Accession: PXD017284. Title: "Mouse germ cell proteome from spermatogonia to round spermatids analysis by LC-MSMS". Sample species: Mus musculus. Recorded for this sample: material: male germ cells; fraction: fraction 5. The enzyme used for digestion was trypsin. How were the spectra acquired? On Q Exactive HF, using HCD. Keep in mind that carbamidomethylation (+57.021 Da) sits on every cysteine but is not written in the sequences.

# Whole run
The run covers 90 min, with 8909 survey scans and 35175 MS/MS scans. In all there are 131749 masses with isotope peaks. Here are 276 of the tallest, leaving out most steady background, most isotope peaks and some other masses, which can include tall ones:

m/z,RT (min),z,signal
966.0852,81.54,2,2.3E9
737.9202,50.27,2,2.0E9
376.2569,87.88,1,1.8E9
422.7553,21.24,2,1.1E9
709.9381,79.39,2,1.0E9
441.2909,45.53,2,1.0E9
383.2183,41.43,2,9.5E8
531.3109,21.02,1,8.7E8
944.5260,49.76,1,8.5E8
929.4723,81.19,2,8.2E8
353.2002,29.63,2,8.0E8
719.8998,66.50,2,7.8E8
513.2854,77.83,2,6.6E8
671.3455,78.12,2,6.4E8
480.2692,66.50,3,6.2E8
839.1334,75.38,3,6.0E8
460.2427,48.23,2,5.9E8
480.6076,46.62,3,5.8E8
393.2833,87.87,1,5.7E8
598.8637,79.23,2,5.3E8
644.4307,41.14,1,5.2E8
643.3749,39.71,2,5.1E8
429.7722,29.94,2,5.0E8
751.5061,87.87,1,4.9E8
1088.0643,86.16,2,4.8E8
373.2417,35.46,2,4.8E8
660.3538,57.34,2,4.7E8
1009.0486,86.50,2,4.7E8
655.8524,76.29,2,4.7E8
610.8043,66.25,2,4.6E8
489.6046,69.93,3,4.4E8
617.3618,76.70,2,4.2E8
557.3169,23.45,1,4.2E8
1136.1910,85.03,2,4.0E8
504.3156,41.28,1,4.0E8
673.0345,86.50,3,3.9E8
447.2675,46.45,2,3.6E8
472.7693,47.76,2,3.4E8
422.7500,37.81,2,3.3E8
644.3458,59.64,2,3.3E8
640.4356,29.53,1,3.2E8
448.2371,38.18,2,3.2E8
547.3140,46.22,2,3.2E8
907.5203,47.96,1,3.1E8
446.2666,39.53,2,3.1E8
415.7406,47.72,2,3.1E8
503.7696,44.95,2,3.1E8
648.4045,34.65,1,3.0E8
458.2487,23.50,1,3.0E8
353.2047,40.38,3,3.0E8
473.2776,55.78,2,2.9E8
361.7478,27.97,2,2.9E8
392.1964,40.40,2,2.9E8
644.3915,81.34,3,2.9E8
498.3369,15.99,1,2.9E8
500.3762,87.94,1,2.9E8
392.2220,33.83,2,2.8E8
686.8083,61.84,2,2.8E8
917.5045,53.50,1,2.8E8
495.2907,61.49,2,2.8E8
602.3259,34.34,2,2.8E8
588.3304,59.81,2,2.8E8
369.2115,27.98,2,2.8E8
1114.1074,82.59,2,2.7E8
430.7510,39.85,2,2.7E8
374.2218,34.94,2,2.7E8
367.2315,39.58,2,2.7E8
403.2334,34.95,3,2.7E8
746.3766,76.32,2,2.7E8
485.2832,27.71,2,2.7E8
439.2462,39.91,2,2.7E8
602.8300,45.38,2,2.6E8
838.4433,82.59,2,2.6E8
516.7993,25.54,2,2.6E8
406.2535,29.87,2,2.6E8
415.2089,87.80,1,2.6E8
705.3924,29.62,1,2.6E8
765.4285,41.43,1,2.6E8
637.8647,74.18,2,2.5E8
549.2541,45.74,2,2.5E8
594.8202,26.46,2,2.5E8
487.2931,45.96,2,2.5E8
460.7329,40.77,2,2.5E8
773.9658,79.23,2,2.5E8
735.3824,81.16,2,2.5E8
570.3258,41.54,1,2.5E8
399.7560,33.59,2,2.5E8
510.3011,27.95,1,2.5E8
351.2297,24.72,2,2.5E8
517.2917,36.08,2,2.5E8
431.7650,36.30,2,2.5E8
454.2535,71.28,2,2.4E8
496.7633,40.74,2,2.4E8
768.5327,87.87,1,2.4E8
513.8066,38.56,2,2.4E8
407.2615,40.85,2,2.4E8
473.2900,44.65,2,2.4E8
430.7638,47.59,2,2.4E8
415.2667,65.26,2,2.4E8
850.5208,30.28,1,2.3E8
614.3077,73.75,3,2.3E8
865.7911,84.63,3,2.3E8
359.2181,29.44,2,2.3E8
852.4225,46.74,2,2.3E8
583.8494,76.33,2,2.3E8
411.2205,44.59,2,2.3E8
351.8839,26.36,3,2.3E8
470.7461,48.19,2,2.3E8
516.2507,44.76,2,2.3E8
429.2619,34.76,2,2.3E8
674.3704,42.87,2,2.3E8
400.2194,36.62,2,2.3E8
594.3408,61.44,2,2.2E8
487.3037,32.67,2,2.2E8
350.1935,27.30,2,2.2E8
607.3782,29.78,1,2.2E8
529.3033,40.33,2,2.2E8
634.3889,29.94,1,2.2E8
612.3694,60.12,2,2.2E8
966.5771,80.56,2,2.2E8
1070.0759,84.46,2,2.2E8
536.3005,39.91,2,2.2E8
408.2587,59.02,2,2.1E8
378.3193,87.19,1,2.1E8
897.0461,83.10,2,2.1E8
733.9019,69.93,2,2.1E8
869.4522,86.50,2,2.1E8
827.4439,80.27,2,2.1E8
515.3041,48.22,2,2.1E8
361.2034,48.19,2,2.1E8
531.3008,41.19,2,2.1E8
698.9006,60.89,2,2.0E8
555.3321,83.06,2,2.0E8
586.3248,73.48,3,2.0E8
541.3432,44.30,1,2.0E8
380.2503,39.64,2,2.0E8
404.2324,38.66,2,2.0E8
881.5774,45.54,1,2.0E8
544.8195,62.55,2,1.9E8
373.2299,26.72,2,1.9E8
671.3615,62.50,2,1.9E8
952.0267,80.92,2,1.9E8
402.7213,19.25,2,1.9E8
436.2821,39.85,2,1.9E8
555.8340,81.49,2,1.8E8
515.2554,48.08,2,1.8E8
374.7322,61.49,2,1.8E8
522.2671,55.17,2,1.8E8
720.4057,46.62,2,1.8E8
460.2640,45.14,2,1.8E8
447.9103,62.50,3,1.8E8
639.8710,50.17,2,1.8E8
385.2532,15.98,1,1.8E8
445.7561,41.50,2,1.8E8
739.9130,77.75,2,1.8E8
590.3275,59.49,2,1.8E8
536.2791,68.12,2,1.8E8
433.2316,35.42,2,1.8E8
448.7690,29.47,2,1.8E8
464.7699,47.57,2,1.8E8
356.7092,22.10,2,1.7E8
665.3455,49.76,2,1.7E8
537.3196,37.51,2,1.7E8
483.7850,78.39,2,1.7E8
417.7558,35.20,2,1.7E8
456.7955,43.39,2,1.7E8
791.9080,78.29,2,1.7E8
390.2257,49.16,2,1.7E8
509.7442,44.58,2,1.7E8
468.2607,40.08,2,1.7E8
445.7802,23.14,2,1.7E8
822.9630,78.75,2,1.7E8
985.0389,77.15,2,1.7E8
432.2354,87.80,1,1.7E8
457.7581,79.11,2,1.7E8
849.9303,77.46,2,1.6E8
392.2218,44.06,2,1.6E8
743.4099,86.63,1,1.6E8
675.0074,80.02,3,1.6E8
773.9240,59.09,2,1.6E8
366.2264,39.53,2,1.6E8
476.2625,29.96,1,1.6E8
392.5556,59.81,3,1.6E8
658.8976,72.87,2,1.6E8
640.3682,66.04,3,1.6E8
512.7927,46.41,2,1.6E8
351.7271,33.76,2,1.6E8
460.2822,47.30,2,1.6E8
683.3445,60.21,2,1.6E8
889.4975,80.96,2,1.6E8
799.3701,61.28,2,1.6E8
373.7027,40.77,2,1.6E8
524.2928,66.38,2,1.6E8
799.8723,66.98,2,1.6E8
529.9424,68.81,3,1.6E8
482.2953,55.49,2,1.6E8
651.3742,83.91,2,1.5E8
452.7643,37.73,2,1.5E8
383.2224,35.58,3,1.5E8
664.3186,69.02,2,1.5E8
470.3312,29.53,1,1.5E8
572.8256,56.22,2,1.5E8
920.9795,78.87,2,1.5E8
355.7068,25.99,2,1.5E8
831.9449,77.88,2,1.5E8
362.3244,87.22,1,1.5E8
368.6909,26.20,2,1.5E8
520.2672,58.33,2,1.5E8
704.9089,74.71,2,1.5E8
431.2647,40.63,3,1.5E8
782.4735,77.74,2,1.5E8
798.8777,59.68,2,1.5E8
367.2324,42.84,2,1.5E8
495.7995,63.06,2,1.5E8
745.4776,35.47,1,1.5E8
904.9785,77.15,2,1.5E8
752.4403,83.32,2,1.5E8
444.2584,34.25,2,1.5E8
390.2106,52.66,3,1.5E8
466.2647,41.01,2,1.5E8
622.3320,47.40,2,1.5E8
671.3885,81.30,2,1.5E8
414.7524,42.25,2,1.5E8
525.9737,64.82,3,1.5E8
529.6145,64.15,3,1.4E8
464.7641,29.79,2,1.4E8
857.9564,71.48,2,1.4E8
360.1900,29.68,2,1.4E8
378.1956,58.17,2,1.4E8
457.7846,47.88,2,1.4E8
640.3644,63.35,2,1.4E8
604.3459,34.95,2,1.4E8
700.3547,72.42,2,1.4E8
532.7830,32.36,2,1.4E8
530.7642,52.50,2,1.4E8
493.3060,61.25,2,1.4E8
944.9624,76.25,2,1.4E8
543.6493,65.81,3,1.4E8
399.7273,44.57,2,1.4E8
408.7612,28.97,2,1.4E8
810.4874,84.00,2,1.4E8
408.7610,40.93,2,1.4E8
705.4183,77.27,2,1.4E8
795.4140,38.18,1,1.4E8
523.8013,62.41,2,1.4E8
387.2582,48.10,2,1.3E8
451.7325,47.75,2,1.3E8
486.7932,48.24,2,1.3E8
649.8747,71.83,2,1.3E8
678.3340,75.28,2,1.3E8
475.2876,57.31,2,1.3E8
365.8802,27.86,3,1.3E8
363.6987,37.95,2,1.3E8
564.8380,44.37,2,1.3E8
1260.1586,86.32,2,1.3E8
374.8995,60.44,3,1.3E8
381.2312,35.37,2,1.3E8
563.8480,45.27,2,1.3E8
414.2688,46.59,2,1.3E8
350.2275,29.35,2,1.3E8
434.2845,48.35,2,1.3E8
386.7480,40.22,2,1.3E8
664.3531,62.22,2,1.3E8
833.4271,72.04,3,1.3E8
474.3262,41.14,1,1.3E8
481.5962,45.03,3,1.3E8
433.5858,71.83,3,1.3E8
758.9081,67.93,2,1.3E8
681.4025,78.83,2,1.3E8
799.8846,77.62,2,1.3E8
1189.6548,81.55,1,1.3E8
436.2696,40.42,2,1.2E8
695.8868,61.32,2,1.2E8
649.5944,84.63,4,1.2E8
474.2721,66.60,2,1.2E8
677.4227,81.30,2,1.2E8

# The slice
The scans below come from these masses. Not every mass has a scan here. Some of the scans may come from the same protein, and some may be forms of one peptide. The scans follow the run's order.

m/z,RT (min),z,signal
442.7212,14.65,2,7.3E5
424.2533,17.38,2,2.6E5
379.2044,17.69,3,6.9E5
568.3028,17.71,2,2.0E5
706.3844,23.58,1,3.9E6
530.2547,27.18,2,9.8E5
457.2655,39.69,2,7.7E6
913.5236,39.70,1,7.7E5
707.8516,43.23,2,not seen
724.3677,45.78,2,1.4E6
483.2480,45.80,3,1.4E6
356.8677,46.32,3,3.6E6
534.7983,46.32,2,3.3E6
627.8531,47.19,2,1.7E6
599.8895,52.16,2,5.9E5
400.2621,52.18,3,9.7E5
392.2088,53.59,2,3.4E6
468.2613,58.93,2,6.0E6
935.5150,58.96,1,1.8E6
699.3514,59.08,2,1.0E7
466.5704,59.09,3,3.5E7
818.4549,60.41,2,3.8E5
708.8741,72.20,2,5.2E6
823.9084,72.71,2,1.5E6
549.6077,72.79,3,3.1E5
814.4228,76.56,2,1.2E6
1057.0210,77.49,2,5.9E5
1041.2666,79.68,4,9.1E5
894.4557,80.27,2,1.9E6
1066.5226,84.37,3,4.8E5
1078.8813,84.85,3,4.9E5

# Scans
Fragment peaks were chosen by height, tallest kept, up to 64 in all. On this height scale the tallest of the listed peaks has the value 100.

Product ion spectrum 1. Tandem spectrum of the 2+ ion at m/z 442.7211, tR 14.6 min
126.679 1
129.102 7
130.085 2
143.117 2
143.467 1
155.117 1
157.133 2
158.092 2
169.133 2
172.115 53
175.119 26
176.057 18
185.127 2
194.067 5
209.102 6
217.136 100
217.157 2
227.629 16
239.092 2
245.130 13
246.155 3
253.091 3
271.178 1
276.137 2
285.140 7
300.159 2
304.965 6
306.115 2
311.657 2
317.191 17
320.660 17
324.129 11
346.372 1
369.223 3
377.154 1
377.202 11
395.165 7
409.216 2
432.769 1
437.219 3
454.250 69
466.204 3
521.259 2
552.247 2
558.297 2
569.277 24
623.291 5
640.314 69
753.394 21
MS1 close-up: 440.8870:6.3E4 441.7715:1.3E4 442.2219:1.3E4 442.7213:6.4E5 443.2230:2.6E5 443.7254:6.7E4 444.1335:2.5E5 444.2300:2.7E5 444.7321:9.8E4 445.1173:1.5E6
Peak annotations: 175.119 (y1 +R), 246.155 (y2 +A), 317.191 (y3 +A), 454.250 (y4 +H), 227.629 (y4²⁺), 569.277 (y5 +D), 285.140 (y5²⁺), 640.314 (y6 +A), 320.660 (y6²⁺), 753.394 (y7 +L), 377.202 (y7²⁺), 245.130 (b2 +ML), 158.092 (y1-NH3), 437.219 (y4-NH3), 552.247 (y5-NH3), 276.137 (y5-H2O²⁺), 623.291 (y6-NH3), 311.657 (y6-H2O²⁺), 217.136 (a2), 157.133 (LA-CO internal), 185.127 (LA internal), 209.102 (HA internal), 253.091 (DH internal), 324.129 (ADH internal), 395.165 (ADHA internal)
Possible identities:
  MLADHAAR [99%]

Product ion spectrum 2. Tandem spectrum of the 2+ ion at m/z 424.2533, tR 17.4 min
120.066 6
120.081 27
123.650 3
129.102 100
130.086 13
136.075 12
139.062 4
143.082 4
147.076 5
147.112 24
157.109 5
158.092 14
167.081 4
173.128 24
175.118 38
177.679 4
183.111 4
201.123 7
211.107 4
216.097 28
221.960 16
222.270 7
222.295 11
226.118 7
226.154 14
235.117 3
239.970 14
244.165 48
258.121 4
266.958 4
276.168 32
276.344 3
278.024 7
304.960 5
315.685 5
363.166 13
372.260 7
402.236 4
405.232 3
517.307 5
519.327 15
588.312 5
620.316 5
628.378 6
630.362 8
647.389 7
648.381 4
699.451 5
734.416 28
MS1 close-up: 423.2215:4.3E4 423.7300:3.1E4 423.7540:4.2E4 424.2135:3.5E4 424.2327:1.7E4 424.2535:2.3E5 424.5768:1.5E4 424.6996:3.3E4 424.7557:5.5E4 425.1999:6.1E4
Peak annotations: 147.112 (y1 +K), 244.165 (y2 +P), 372.260 (y3 +K), 519.327 (y4 +F), 647.389 (y5 +Q), 734.416 (y6 +S), 201.123 (b2 +LS), 129.102 (y1-H2O), 130.086 (y1-NH3), 226.154 (y2-H2O), 630.362 (y5-NH3), 315.685 (y5-NH3²⁺), 183.111 (b2-H2O), 173.128 (a2), 363.166 (SQF internal), 120.081 (imm(F))
Possible identities:
  LSQFKPK [95%]

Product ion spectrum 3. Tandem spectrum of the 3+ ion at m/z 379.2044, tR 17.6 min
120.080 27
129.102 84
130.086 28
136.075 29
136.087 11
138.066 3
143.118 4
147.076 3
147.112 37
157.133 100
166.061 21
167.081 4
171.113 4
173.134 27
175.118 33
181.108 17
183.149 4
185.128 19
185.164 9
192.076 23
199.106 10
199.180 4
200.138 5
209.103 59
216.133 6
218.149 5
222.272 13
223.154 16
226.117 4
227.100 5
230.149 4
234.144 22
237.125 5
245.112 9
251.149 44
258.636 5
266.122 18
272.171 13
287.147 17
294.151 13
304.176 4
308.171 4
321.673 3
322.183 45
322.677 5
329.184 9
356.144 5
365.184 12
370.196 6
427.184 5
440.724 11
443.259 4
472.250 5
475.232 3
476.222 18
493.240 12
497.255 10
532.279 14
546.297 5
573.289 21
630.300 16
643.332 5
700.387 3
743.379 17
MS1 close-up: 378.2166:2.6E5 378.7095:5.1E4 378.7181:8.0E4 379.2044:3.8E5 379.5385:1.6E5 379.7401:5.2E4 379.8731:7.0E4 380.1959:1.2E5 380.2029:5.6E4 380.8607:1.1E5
Peak annotations: 147.112 (y1 +K), 234.144 (y2 +S), 365.184 (y3 +M), 493.240 (y4 +Q), 630.300 (y5 +H), 743.379 (y6 +L), 440.724 (y7²⁺ +H), 294.151 (y7³⁺), 185.128 (b2 +AL), 322.183 (b6²⁺), 129.102 (y1-H2O), 130.086 (y1-NH3), 216.133 (y2-H2O), 475.232 (y4-H2O), 157.133 (a2)
Possible identities:
  ALAHLHQMSK [99%]

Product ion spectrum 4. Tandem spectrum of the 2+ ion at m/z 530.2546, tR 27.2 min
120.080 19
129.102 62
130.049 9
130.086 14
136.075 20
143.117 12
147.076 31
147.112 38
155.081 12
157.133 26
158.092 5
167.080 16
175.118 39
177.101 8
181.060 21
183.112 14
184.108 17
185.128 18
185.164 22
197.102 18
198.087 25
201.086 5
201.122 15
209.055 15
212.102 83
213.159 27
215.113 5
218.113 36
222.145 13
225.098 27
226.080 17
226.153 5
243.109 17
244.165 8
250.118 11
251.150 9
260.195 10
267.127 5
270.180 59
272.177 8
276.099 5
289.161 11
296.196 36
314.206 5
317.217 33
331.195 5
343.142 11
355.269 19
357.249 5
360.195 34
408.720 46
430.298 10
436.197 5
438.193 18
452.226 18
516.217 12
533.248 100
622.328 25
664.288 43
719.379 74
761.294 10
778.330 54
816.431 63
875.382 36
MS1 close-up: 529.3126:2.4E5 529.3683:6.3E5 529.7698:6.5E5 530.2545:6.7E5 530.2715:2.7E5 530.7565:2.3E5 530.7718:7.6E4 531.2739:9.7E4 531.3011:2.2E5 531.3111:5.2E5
Peak annotations: 175.118 (y1 +R), 436.197 (y3 +CT), 533.248 (y4 +P), 267.127 (y4²⁺), 664.288 (y5 +M), 778.330 (y6 +N), 875.382 (y7 +P), 438.193 (y7²⁺), 185.128 (b2 +IA), 158.092 (y1-NH3), 516.217 (y4-NH3), 157.133 (a2), 343.142 (PNM internal)
Possible identities:
  IAPNMPCTR [99%]

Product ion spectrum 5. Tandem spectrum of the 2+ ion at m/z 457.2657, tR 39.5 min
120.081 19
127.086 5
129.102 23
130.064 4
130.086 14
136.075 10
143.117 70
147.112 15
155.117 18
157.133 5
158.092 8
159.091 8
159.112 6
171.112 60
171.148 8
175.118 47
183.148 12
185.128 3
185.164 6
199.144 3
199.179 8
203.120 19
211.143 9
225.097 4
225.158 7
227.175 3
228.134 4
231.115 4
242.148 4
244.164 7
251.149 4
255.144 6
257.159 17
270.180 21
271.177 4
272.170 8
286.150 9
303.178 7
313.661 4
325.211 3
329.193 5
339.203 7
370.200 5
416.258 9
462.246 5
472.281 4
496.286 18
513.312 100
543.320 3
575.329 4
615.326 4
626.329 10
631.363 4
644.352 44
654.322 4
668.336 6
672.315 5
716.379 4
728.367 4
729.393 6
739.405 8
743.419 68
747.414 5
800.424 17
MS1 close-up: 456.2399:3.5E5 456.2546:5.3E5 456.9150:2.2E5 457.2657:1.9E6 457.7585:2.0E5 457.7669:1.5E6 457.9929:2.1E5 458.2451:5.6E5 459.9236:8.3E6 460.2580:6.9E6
Peak annotations: 175.118 (y1 +R), 303.178 (y2 +Q), 416.258 (y3 +L), 513.312 (y4 +P), 257.159 (y4²⁺), 644.352 (y5 +M), 743.419 (y6 +V), 171.112 (b2 +AV), 270.180 (b3 +V), 158.092 (y1-NH3), 286.150 (y2-NH3), 496.286 (y4-NH3), 143.117 (a2), 171.148 (VV-CO internal), 183.148 (PL-CO internal), 199.144 (VV internal), 203.120 (VM-CO internal), 211.143 (PL internal), 231.115 (VM internal), 242.148 (LQ internal), 339.203 (PLQ internal)
Possible identities:
  AVVMPLQR [99%]

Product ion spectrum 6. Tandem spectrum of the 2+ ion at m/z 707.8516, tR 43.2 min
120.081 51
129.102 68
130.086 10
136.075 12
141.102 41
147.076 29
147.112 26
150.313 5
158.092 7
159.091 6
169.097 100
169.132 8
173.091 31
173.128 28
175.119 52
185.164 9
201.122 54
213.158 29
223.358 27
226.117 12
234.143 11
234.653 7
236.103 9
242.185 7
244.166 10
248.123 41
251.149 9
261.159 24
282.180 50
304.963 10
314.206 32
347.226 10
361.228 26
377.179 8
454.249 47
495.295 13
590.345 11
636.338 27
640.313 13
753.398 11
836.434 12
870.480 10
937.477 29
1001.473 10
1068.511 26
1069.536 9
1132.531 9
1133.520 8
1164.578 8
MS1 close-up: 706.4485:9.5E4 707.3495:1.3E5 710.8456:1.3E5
Peak annotations: 175.119 (y1 +R), 454.249 (y4 +HAA), 640.313 (y6 +AD), 753.398 (y7 +L), 1001.473 (y9 +TM[Oxidation]), 1132.531 (y10 +M), 169.097 (b2 +PA), 282.180 (b3 +I), 158.092 (y1-NH3), 836.434 (y8-CH4SO), 937.477 (y9-CH4SO), 141.102 (a2)
Possible identities:
  PAIMTM[Oxidation]LADHAAR via the M+1 peak [95%]

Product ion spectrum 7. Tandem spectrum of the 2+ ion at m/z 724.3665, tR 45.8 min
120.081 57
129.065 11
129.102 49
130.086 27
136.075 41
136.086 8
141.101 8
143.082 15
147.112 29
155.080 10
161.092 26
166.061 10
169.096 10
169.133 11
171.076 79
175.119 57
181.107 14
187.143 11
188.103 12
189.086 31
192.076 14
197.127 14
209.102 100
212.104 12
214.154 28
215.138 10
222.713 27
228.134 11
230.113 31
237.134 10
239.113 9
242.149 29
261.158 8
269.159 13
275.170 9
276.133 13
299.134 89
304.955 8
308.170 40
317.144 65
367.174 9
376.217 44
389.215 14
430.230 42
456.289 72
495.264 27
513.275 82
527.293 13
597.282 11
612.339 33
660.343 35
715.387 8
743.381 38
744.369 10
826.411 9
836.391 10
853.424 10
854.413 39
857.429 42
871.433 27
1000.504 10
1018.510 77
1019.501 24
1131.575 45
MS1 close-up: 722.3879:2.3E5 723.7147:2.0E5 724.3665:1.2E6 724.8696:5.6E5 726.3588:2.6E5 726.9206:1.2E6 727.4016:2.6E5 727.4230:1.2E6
Peak annotations: 147.112 (y1 +K), 275.170 (y2 +Q), 376.217 (y3 +T), 513.275 (y4 +H), 612.339 (y5 +V), 743.381 (y6 +M), 871.433 (y7 +Q), 1018.510 (y8 +F), 189.086 (b2 +ST), 317.144 (b3 +Q), 430.230 (b4 +L), 836.391 (b7 +FQM), 129.102 (y1-H2O), 130.086 (y1-NH3), 495.264 (y4-H2O), 853.424 (y7-H2O), 854.413 (y7-NH3), 1000.504 (y8-H2O), 171.076 (b2-H2O), 299.134 (b3-H2O), 161.092 (a2), 212.104 (TQ-H2O internal), 214.154 (QL-CO internal), 230.113 (TQ internal), 237.134 (VH internal), 239.113 (HT internal), 242.149 (QL internal), 261.158 (LF internal), 276.133 (FQ internal), 389.215 (QLF internal), 120.081 (imm(F))
Possible identities:
  STQLFQMVHTQK [99%]

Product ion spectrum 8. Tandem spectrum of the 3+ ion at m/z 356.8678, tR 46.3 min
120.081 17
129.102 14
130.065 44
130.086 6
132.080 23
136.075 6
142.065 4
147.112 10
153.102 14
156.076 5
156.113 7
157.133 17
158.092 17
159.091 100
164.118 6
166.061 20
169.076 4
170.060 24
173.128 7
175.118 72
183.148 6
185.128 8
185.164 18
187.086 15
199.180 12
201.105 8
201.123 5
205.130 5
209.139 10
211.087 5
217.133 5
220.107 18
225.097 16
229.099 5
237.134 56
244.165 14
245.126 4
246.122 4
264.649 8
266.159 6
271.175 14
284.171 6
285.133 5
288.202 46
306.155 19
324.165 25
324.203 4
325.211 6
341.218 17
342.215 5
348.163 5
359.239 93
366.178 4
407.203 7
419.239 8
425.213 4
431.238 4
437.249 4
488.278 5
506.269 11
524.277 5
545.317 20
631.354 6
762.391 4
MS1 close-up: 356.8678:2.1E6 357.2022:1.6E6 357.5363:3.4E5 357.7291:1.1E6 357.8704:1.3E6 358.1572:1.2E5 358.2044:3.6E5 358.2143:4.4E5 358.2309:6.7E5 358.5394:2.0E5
Peak annotations: 175.118 (y1 +R), 288.202 (y2 +L), 359.239 (y3 +A), 545.317 (y4 +W), 237.134 (b2 +VH), 324.165 (b3 +S), 437.249 (b4 +L), 524.277 (b5 +S), 158.092 (y1-NH3), 271.175 (y2-NH3), 342.215 (y3-NH3), 264.649 (y4-NH3²⁺), 306.155 (b3-H2O), 419.239 (b4-H2O), 506.269 (b5-H2O), 209.139 (a2), 157.133 (AL-CO internal), 173.128 (SL-CO internal), 185.128 (AL internal), 201.123 (SL internal), 225.097 (HS internal), 425.213 (HSLS internal), 159.091 (imm(W))
Possible identities:
  VHSLSWALR [99%]

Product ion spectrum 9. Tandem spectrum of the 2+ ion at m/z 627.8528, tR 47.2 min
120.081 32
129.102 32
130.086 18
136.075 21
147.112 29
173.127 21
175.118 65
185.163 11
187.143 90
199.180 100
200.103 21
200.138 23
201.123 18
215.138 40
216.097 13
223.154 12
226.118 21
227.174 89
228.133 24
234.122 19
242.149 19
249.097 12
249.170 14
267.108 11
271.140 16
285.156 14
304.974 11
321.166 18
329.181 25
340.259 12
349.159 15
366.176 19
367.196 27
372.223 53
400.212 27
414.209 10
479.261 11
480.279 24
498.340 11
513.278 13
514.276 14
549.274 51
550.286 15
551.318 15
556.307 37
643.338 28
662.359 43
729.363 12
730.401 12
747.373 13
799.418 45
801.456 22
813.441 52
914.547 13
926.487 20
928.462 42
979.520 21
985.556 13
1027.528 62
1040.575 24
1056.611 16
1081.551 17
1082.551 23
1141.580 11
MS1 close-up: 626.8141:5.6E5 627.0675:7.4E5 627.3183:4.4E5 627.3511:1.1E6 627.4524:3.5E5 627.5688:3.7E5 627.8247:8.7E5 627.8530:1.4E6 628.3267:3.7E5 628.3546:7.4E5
Peak annotations: 147.112 (y1 +K), 372.223 (y3 +PQ), 556.307 (y5 +PS), 643.338 (y6 +S), 813.441 (y8 +GL), 1040.575 (y10 +NL), 215.138 (b2 +TL), 329.181 (b3 +N), 129.102 (y1-H2O), 130.086 (y1-NH3), 187.143 (a2), 285.156 (NLG internal)
Possible identities:
  TLNLGLSPSPQK [99%]
Probable second peptide in the scan: RQEVFSLSQPGGHPHNWTAISR (4+, m/z 626.82): 175.118 (y1), 414.209 (b3), 513.278 (b4), 747.373 (b6), 1081.551 (y9)

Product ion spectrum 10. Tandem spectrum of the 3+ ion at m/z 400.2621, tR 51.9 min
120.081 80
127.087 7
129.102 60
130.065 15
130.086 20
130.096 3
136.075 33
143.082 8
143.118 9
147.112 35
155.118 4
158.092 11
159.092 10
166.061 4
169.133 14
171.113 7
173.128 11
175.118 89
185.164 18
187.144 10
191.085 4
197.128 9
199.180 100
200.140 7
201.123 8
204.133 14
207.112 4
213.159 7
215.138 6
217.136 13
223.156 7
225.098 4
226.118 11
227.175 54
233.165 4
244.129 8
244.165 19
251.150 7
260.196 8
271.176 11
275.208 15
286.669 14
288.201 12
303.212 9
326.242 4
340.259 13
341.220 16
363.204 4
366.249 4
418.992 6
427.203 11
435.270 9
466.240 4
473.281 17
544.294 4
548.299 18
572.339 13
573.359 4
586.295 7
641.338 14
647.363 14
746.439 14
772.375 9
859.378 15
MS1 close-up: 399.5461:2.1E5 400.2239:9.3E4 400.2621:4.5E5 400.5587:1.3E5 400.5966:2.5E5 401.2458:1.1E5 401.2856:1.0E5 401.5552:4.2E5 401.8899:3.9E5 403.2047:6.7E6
Peak annotations: 147.112 (y1 +K), 275.208 (y2 +K), 548.299 (y5 +SAD), 647.363 (y6 +V), 746.439 (y7 +V), 227.175 (b2 +IL), 340.259 (b3 +I), 129.102 (y1-H2O), 130.086 (y1-NH3), 199.180 (a2), 326.242 (ILV internal)
Possible identities:
  ILILVVSADKK [99%]

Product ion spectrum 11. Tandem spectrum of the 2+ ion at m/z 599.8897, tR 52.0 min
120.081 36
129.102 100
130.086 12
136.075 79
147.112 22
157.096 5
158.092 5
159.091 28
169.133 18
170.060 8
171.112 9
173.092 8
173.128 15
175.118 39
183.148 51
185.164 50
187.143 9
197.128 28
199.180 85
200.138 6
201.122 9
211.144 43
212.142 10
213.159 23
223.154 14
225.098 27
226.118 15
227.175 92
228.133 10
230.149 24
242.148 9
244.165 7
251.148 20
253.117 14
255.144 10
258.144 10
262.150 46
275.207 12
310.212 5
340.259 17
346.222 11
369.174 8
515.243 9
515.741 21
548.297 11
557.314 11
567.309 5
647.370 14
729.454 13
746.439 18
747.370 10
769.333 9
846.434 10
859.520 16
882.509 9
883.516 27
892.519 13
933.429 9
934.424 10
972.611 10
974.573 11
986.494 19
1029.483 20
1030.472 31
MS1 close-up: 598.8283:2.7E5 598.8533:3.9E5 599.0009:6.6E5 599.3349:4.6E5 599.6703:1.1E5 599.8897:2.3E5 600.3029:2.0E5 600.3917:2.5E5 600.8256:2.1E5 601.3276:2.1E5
The same neutral mass as scan 10, at another charge and at about the same time. Recurring here: scan 10's b2, b3, y1, y2, y5, y6 and y7.
Peak annotations: 147.112 (y1 +K), 275.207 (y2 +K), 548.297 (y5 +SAD), 647.370 (y6 +V), 746.439 (y7 +V), 859.520 (y8 +L), 972.611 (y9 +I), 227.175 (b2 +IL), 340.259 (b3 +I), 129.102 (y1-H2O), 130.086 (y1-NH3), 199.180 (a2), 258.144 (VSA internal)
Possible identities:
  ILILVVSADKK [99%]

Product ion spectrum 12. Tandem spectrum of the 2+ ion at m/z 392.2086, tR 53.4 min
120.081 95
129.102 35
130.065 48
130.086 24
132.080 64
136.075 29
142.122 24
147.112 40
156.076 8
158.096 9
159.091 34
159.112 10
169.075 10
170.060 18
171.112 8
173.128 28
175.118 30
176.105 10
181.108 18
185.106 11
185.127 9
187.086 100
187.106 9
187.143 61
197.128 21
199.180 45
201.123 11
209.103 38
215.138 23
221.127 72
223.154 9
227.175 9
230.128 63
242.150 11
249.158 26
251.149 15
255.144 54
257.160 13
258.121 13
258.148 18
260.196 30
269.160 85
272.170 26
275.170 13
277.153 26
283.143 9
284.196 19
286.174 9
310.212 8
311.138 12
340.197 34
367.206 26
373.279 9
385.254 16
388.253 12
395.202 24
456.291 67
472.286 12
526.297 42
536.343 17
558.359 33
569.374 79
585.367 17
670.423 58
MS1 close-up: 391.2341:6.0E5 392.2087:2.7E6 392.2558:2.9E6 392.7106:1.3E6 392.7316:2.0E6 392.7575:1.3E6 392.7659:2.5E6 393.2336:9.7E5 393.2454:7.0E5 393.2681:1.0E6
Peak annotations: nothing assigned
Possible identities: not identified

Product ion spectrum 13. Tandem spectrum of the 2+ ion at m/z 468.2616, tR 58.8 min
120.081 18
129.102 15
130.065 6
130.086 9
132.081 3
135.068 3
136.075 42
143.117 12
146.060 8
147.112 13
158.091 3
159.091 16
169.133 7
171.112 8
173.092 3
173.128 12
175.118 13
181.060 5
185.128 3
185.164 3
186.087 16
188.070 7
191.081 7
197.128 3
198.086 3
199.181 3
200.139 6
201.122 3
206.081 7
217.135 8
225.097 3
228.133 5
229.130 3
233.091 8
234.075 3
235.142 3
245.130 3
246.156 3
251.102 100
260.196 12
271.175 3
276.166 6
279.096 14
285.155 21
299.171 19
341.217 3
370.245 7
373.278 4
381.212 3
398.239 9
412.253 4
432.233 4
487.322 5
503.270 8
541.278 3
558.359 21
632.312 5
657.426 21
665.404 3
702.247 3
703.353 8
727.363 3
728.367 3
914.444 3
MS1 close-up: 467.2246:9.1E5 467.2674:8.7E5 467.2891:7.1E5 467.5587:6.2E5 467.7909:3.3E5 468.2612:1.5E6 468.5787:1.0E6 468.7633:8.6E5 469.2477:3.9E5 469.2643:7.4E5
Peak annotations: 147.112 (y1 +K), 260.196 (y2 +L), 373.278 (y3 +L), 487.322 (y4 +N), 558.359 (y5 +A), 657.426 (y6 +V), 279.096 (b2 +DY), 129.102 (y1-H2O), 130.086 (y1-NH3), 251.102 (a2), 143.117 (VA-CO internal), 158.091 (AN-CO internal), 171.112 (VA internal), 186.087 (AN internal), 200.139 (NL-CO internal), 228.133 (NL internal), 285.155 (VAN internal), 299.171 (ANL internal), 341.217 (NLL internal), 398.239 (VANL internal), 412.253 (ANLL internal), 136.075 (imm(Y))
Possible identities:
  DYVANLLK [99%]

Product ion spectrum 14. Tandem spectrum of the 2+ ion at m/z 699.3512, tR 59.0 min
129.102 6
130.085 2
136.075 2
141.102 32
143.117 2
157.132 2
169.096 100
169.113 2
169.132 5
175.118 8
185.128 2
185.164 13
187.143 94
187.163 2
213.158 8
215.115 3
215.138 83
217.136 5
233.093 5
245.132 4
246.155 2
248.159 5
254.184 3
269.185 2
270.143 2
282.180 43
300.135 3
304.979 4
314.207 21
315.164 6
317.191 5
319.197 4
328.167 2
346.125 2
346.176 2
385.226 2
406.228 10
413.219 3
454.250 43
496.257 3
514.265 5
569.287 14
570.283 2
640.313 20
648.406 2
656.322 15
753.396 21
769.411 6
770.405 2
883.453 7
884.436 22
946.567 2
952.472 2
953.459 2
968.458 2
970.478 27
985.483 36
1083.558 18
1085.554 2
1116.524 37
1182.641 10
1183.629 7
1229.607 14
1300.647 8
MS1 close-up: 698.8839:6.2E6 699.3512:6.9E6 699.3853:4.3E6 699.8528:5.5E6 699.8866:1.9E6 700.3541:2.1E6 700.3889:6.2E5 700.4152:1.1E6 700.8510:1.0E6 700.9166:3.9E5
Compared with scan 1, the neutral mass is about 513.26 Da heavier. Recurring here: scan 1's y1, y2, y3, y4, y6 and y7.
Peak annotations: 175.118 (y1 +R), 246.155 (y2 +A), 317.191 (y3 +A), 454.250 (y4 +H), 640.313 (y6 +AD), 753.396 (y7 +L), 884.436 (y8 +M), 985.483 (y9 +T), 1116.524 (y10 +M), 1229.607 (y11 +I), 1300.647 (y12 +A), 169.096 (b2 +PA), 282.180 (b3 +I), 413.219 (b4 +M), 514.265 (b5 +T), 968.458 (y9-NH3), 496.257 (b5-H2O), 141.102 (a2), 254.184 (a3), 385.226 (a4), 157.132 (AI-CO internal), 185.128 (AI internal), 217.136 (IM-CO internal), 233.093 (MT internal), 245.132 (IM internal), 328.167 (IMT-H2O internal), 346.176 (IMT internal)
Possible identities:
  PAIMTMLADHAAR [99%]

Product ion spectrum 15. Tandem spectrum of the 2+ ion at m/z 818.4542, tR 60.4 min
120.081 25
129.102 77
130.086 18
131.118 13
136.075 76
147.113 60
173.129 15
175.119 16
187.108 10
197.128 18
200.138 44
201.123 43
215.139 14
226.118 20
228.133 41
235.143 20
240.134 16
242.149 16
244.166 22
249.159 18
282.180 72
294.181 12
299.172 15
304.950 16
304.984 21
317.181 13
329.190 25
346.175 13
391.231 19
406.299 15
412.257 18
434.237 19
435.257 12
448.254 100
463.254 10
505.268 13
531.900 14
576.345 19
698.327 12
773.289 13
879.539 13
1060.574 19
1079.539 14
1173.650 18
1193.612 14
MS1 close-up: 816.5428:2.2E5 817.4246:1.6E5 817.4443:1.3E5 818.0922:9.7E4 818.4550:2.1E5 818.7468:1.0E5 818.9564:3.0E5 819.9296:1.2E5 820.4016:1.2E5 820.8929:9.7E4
Peak annotations: 147.113 (y1 +K), 294.181 (y2 +F), 448.254 (y4 +PG), 201.123 (b2 +LS), 463.254 (b4 +VY), 1060.574 (b9), 129.102 (y1-H2O), 130.086 (y1-NH3), 282.180 (b3-H2O), 173.129 (a2), 435.257 (a4), 187.108 (SV internal), 200.138 (NL-CO internal), 228.133 (NL internal), 242.149 (LQ internal), 505.268 (VYLE internal), 120.081 (imm(F)), 136.075 (imm(Y))
Possible identities:
  LSVYLENLQKPGFK [99%]

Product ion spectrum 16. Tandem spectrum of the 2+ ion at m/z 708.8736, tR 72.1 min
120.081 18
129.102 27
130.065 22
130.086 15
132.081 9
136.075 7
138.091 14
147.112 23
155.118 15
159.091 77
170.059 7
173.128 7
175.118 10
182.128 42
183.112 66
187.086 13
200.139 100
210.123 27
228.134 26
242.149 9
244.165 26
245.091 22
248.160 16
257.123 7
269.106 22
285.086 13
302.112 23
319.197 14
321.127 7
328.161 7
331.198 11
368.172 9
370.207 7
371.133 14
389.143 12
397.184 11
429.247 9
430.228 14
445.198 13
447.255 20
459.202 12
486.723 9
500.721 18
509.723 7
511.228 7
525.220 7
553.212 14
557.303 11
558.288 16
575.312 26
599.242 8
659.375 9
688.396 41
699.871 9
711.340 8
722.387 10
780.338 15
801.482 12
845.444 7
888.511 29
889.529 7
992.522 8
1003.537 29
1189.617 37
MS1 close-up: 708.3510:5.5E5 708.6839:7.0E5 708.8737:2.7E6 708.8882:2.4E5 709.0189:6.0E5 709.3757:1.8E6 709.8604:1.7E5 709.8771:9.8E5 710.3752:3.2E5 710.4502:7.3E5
Peak annotations: 147.112 (y1 +K), 248.160 (y2 +T), 319.197 (y3 +A), 447.255 (y4 +Q), 575.312 (y5 +Q), 688.396 (y6 +I), 801.482 (y7 +I), 888.511 (y8 +S), 1003.537 (y9 +D), 1189.617 (y10 +W), 228.134 (b2 +QV), 129.102 (y1-H2O), 130.086 (y1-NH3), 429.247 (y4-H2O), 430.228 (y4-NH3), 557.303 (y5-H2O), 558.288 (y5-NH3), 210.123 (b2-H2O), 397.184 (b3-NH3), 511.228 (b4-H2O), 599.242 (b5-NH3), 711.340 (b6-H2O), 200.139 (a2), 699.871 (precursor-H2O²⁺), 242.149 (IQ internal), 257.123 (QQ internal), 302.112 (WD internal), 328.161 (QQA internal), 370.207 (IQQ internal), 371.133 (WDS-H2O internal), 389.143 (WDS internal), 159.091 (imm(W))
Possible identities:
  QVWDSIIQQATK [99%]

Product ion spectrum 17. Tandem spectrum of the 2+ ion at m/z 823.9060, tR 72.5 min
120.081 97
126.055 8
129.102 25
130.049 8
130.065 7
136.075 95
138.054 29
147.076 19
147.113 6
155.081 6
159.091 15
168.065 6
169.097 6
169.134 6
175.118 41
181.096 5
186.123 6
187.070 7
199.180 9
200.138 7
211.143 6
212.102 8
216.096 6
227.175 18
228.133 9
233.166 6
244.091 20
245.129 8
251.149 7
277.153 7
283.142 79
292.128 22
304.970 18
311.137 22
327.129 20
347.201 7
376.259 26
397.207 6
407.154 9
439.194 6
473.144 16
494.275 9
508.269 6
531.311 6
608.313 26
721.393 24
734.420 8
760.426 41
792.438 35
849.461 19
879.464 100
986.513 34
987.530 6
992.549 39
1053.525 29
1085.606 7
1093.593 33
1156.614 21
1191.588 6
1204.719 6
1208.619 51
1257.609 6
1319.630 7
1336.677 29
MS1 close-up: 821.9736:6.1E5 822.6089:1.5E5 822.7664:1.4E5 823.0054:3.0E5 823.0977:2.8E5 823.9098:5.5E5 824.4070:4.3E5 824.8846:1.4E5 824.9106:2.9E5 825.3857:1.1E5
Peak annotations: 175.118 (y1 +R), 347.201 (y3 +TA), 494.275 (y4 +F), 608.313 (y5 +N), 721.393 (y6 +L), 792.438 (y7 +A), 879.464 (y8 +S), 992.549 (y9 +I), 1093.593 (y10 +T), 1208.619 (y11 +D), 1336.677 (y12 +Q), 311.137 (b2 +FY), 439.194 (b3 +Q), 1191.588 (y11-NH3), 283.142 (a2), 200.138 (LN-CO internal), 216.096 (QD-CO internal), 228.133 (LN internal), 244.091 (QD internal), 292.128 (YQ internal), 407.154 (YQD internal), 120.081 (imm(F)), 136.075 (imm(Y))
Possible identities:
  FYQDTISALNFTAR [99%]

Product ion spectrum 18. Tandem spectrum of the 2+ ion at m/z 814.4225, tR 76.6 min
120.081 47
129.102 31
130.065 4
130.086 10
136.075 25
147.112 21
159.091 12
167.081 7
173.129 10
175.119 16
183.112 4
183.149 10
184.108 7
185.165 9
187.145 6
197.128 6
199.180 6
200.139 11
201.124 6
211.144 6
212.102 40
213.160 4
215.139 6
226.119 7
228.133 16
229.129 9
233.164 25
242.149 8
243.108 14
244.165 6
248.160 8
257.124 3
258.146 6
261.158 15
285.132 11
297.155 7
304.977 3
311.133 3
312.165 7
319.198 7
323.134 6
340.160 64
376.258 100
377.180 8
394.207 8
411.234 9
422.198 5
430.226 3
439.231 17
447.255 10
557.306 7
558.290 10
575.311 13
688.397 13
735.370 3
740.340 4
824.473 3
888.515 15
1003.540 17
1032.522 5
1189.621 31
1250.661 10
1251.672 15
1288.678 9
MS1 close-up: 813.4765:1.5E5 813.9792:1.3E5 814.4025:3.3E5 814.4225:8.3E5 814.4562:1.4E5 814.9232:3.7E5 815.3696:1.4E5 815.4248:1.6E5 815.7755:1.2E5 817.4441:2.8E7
Against scan 16, this peptide measures about 211.10 Da heavier. Recurring here: that scan's y2, y3, y4, y5, y6, y8, y9 and y10. Moved by the same mass: scan 16's b2 to 439.231 (b4 here).
Peak annotations: 147.112 (y1 +K), 248.160 (y2 +T), 319.198 (y3 +A), 447.255 (y4 +Q), 575.311 (y5 +Q), 688.397 (y6 +I), 888.515 (y8 +SI), 1003.540 (y9 +D), 1189.621 (y10 +W), 1288.678 (y11 +V), 212.102 (b2 +PN), 340.160 (b3 +Q), 439.231 (b4 +V), 740.340 (b6 +WD), 129.102 (y1-H2O), 130.086 (y1-NH3), 430.226 (y4-NH3), 557.306 (y5-H2O), 558.290 (y5-NH3), 323.134 (b3-NH3), 422.198 (b4-NH3), 184.108 (a2), 312.165 (a3), 411.234 (a4), 173.129 (SI-CO internal), 183.112 (SI-H2O internal), 200.139 (QV-CO internal), 201.124 (SI internal), 228.133 (QV internal), 229.129 (QQ-CO internal), 242.149 (IQ internal), 243.108 (NQ internal), 257.124 (QQ internal), 159.091 (imm(W))
Possible identities:
  PNQVWDSIIQQATK [99%]

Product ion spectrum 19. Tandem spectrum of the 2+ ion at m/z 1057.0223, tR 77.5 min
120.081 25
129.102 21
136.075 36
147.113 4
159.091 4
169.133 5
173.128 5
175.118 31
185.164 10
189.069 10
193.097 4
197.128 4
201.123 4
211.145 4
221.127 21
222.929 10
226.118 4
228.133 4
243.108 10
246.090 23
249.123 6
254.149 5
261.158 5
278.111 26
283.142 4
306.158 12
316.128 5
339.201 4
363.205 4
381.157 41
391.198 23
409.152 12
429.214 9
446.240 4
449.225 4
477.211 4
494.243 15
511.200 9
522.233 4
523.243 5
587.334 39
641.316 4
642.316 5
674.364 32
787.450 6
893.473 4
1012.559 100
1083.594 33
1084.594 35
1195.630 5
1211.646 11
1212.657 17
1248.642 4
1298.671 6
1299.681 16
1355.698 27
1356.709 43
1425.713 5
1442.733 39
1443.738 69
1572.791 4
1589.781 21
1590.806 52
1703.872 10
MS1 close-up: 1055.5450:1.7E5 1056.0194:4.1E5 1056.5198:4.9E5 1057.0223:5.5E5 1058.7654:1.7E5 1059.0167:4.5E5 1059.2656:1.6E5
Peak annotations: 175.118 (y1 +R), 306.158 (y2 +M), 587.334 (y5 +PAL), 674.364 (y6 +S), 787.450 (y7 +L), 1012.559 (y9 +PQ), 1083.594 (y10 +A), 1211.646 (y11 +Q), 1298.671 (y12 +S), 1355.698 (y13 +G), 1442.733 (y14 +S), 1589.781 (y15 +F), 189.069 (b2 +MG), 246.090 (b3 +G), 409.152 (b4 +Y), 522.233 (b5 +L), 1425.713 (y14-NH3), 1572.791 (y15-NH3), 381.157 (a4), 494.243 (a5), 173.128 (LS-CO internal), 201.123 (LS internal), 226.118 (PQ internal), 261.158 (LF internal), 278.111 (GGY internal), 339.201 (PQL internal), 391.198 (GGYL internal), 120.081 (imm(F)), 136.075 (imm(Y)), 1084.594 (y10 iso1), 1212.657 (y11 iso1), 1299.681 (y12 iso1), 1356.709 (y13 iso1), 1443.738 (y14 iso1)
Possible identities:
  MGGYLFSGSQAPQLSPALMR via the M+2 peak [99%]

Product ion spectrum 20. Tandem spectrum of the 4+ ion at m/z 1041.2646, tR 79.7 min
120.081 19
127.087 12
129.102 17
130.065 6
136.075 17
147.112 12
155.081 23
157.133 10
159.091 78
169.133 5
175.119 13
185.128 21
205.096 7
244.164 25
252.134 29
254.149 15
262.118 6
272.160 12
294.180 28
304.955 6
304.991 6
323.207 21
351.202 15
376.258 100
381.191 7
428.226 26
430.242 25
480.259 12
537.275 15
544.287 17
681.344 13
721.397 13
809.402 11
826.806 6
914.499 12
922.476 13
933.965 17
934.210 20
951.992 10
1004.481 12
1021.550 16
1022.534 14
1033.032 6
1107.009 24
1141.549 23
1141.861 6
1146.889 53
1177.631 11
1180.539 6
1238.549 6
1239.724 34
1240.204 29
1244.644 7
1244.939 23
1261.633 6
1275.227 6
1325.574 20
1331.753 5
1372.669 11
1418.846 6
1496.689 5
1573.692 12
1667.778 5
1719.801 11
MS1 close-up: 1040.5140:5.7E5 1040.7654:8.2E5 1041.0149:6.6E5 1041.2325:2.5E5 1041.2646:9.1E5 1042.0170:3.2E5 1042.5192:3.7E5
Peak annotations: 147.112 (y1 +K), 430.242 (y3 +PW), 544.287 (y4 +N), 681.344 (y5 +H), 809.402 (y6 +Q), 922.476 (y7 +L), 1021.550 (y8 +V), 1177.631 (y10 +GV), 1667.778 (y15), 1719.801 (y32²⁺), 1146.889 (y32³⁺), 185.128 (b2 +LA), 428.226 (b4 +WG), 721.397 (b7 +PPV), 129.102 (y1-H2O), 157.133 (a2), 252.134 (GPP internal), 294.180 (PPV internal), 351.202 (GPPV internal), 136.075 (imm(Y)), 159.091 (imm(W))
Possible identities:
  LAWGPPVPPMSLGGEGDRPSLTLYSCGGEGVVLQHNPWK via the M+3 peak [90%]

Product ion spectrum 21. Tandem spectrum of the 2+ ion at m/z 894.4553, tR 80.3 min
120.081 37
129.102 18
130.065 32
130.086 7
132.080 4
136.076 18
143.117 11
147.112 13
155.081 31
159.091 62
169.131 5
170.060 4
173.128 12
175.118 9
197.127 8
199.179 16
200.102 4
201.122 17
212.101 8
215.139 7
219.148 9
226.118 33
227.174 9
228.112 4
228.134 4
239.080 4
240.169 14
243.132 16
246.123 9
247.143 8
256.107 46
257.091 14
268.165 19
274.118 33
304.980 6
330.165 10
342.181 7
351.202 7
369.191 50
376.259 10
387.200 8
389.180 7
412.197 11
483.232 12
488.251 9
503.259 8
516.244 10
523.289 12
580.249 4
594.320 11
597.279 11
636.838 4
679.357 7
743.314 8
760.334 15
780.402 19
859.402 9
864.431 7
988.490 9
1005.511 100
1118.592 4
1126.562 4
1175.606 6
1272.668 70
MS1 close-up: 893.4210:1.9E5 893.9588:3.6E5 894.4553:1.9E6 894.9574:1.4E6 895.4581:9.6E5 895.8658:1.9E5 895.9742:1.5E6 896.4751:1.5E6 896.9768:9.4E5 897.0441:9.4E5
Peak annotations: 147.112 (y1 +K), 523.289 (y4 +NYV), 594.320 (y5 +A), 780.402 (y6 +W), 1005.511 (y8 +PQ), 503.259 (y8²⁺), 1118.592 (y9 +I), 1175.606 (y10 +G), 1272.668 (y11 +P), 636.838 (y11²⁺), 274.118 (b2 +WS), 387.200 (b3 +L), 516.244 (b4 +E), 129.102 (y1-H2O), 130.086 (y1-NH3), 988.490 (y8-NH3), 256.107 (b2-H2O), 369.191 (b3-H2O), 246.123 (a2), 488.251 (a4), 155.081 (PG internal), 173.128 (SL-CO internal), 201.122 (SL internal), 215.139 (LE-CO internal), 226.118 (PQ internal), 243.132 (LE internal), 268.165 (PGI internal), 330.165 (SLE internal), 412.197 (PQW internal), 483.232 (PQWA internal), 597.279 (PQWAN internal), 679.357 (PGIPQW internal), 760.334 (PQWANY internal), 136.076 (imm(Y)), 159.091 (imm(W))
Possible identities:
  WSLEPGIPQWANYVK [99%]

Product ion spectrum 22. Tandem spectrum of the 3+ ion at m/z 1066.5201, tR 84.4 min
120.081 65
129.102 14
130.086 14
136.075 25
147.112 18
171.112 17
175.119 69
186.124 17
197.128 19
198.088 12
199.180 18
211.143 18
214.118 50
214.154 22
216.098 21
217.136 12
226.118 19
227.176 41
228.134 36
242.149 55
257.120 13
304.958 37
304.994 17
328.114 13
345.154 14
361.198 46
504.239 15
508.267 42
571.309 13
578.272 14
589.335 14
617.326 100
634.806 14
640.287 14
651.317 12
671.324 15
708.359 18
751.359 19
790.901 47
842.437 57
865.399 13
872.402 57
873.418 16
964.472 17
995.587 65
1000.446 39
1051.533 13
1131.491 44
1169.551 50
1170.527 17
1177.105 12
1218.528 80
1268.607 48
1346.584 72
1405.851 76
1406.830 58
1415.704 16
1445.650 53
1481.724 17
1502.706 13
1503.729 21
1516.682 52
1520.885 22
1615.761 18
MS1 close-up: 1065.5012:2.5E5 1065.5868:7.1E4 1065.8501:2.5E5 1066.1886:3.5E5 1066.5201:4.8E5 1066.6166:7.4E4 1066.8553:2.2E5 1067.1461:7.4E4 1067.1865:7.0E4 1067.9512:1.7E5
Peak annotations: 175.119 (y1 +R), 361.198 (y2 +W), 508.267 (y3 +F), 671.324 (y4 +Y), 872.402 (y6 +SN), 1000.446 (y7 +Q), 1131.491 (y8 +M), 1218.528 (y9 +S), 1346.584 (y10 +Q), 1445.650 (y11 +V), 1516.682 (y12 +A), 1615.761 (y13 +V), 964.472 (y16²⁺ +VNV), 211.143 (b2 +LP), 617.326 (b6), 842.437 (b8 +PQ), 1169.551 (b11 +PDD), 1268.607 (b12 +V), 1481.724 (b14 +VN), 589.335 (a6), 171.112 (VA internal), 186.124 (VN-CO internal), 197.128 (VP internal), 198.088 (QS-H2O internal), 214.118 (VN internal), 216.098 (QS internal), 226.118 (PQ internal), 228.134 (VQ internal), 328.114 (PDD internal), 504.239 (PSGYV internal), 640.287 (PDDVVN internal), 120.081 (imm(F)), 136.075 (imm(Y))
Possible identities:
  LPSGYVPQPDDVVNVVAVQSMQSNYFWR via the M+2 peak [99%]

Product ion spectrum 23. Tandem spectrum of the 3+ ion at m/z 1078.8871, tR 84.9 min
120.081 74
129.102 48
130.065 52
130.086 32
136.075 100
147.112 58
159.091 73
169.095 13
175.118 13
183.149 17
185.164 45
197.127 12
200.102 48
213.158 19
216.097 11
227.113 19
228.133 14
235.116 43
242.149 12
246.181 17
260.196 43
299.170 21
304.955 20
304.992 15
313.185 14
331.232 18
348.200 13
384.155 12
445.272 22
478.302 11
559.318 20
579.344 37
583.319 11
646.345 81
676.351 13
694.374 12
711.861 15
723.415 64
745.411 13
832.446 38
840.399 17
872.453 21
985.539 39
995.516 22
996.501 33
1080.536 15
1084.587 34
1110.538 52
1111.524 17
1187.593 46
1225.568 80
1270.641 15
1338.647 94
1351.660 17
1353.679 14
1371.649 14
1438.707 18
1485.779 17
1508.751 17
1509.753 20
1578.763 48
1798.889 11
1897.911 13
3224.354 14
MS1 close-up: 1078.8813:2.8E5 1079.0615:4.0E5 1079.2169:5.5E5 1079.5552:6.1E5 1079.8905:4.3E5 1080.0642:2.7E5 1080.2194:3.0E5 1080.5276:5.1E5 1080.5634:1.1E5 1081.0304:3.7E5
Peak annotations: 147.112 (y1 +K), 246.181 (y2 +V), 445.272 (y4 +AQ), 559.318 (y5 +N), 646.345 (y6 +S), 745.411 (y7 +V), 832.446 (y8 +S), 995.516 (y9 +Y), 1110.538 (y10 +D), 1225.568 (y11 +D), 1338.647 (y12 +L), 1508.751 (y14 +AV), 213.158 (b2 +VL), 723.415 (b6), 1084.587 (b9 +PTY), 1270.641 (b10 +W), 129.102 (y1-H2O), 130.086 (y1-NH3), 1353.679 (b11-H2O), 185.164 (a2), 200.102 (QA internal), 216.097 (TN internal), 228.133 (NL internal), 235.116 (PH internal), 242.149 (LQ internal), 299.170 (QAV internal), 313.185 (LQA internal), 348.200 (PHL internal), 136.075 (imm(Y)), 159.091 (imm(W)), 1509.753 (y14 iso1)
Possible identities:
  VLYPHLPTYWTNLQAVLDDYSVSNAQVK [99%]

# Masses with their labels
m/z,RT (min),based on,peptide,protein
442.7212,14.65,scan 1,MLADHAAR,Xpo1
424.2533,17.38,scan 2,LSQFKPK,Gemin5
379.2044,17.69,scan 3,ALAHLHQMSK,Recql4
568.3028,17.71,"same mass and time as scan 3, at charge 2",ALAHLHQMSK,Recql4
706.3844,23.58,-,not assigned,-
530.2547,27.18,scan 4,IAPNMPCTR,Nup50
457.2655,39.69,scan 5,AVVMPLQR,Kif22
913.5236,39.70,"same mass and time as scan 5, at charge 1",AVVMPLQR,Kif22
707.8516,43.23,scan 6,PAIMTM[Oxidation]LADHAAR via the M+1 peak,Xpo1
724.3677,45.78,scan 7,STQLFQMVHTQK,Arfip1
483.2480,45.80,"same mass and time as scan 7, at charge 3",STQLFQMVHTQK,Arfip1
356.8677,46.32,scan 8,VHSLSWALR,Wdr6
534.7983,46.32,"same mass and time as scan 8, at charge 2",VHSLSWALR,Wdr6
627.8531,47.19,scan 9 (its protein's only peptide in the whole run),TLNLGLSPSPQK,Spag5 (rests on one peptide)
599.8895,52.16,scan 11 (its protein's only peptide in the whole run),ILILVVSADKK,Mvd (rests on one peptide)
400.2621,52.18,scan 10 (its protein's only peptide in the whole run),ILILVVSADKK,Mvd (rests on one peptide)
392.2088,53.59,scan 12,not assigned,-
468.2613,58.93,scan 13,DYVANLLK,Xpo1
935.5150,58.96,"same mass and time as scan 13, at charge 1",DYVANLLK,Xpo1
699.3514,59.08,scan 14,PAIMTMLADHAAR,Xpo1
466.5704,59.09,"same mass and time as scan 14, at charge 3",PAIMTMLADHAAR,Xpo1
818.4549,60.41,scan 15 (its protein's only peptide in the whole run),LSVYLENLQKPGFK,TCAIM (rests on one peptide)
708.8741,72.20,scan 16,QVWDSIIQQATK,Xpo1
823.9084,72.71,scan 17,FYQDTISALNFTAR,Kif22
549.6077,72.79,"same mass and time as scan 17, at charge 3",FYQDTISALNFTAR,Kif22
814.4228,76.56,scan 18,PNQVWDSIIQQATK,Xpo1
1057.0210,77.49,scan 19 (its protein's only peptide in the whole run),MGGYLFSGSQAPQLSPALMR via the M+2 peak,Fbxl12 (rests on one peptide)
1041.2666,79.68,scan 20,LAWGPPVPPMSLGGEGDRPSLTLYSCGGEGVVLQHNPWK via the M+3 peak,Gemin5
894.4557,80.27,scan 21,WSLEPGIPQWANYVK,Galk1
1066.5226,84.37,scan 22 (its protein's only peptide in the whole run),LPSGYVPQPDDVVNVVAVQSMQSNYFWR via the M+2 peak,Ct55 (rests on one peptide)
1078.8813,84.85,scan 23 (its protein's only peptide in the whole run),VLYPHLPTYWTNLQAVLDDYSVSNAQVK,Taf6l (rests on one peptide)

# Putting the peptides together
- Scans 1, 6, 13, 14, 16 and 18: 5 peptides of Exportin-1 (Xpo1, Q6P5F9). These scans cover residues 2-14, 661-674 and 976-983 of its 1071 residues.
- Scans 2 and 20: 2 peptides of Gem-associated protein 5 (Gemin5, Q8BX17). These scans cover residues 476-514 and 734-740 of its 1502 residues.
- Scans 5 and 17: 2 peptides of Kinesin-like protein KIF22 (Kif22, Q3V300). These scans cover residues 346-359 and 526-533 of its 660 residues.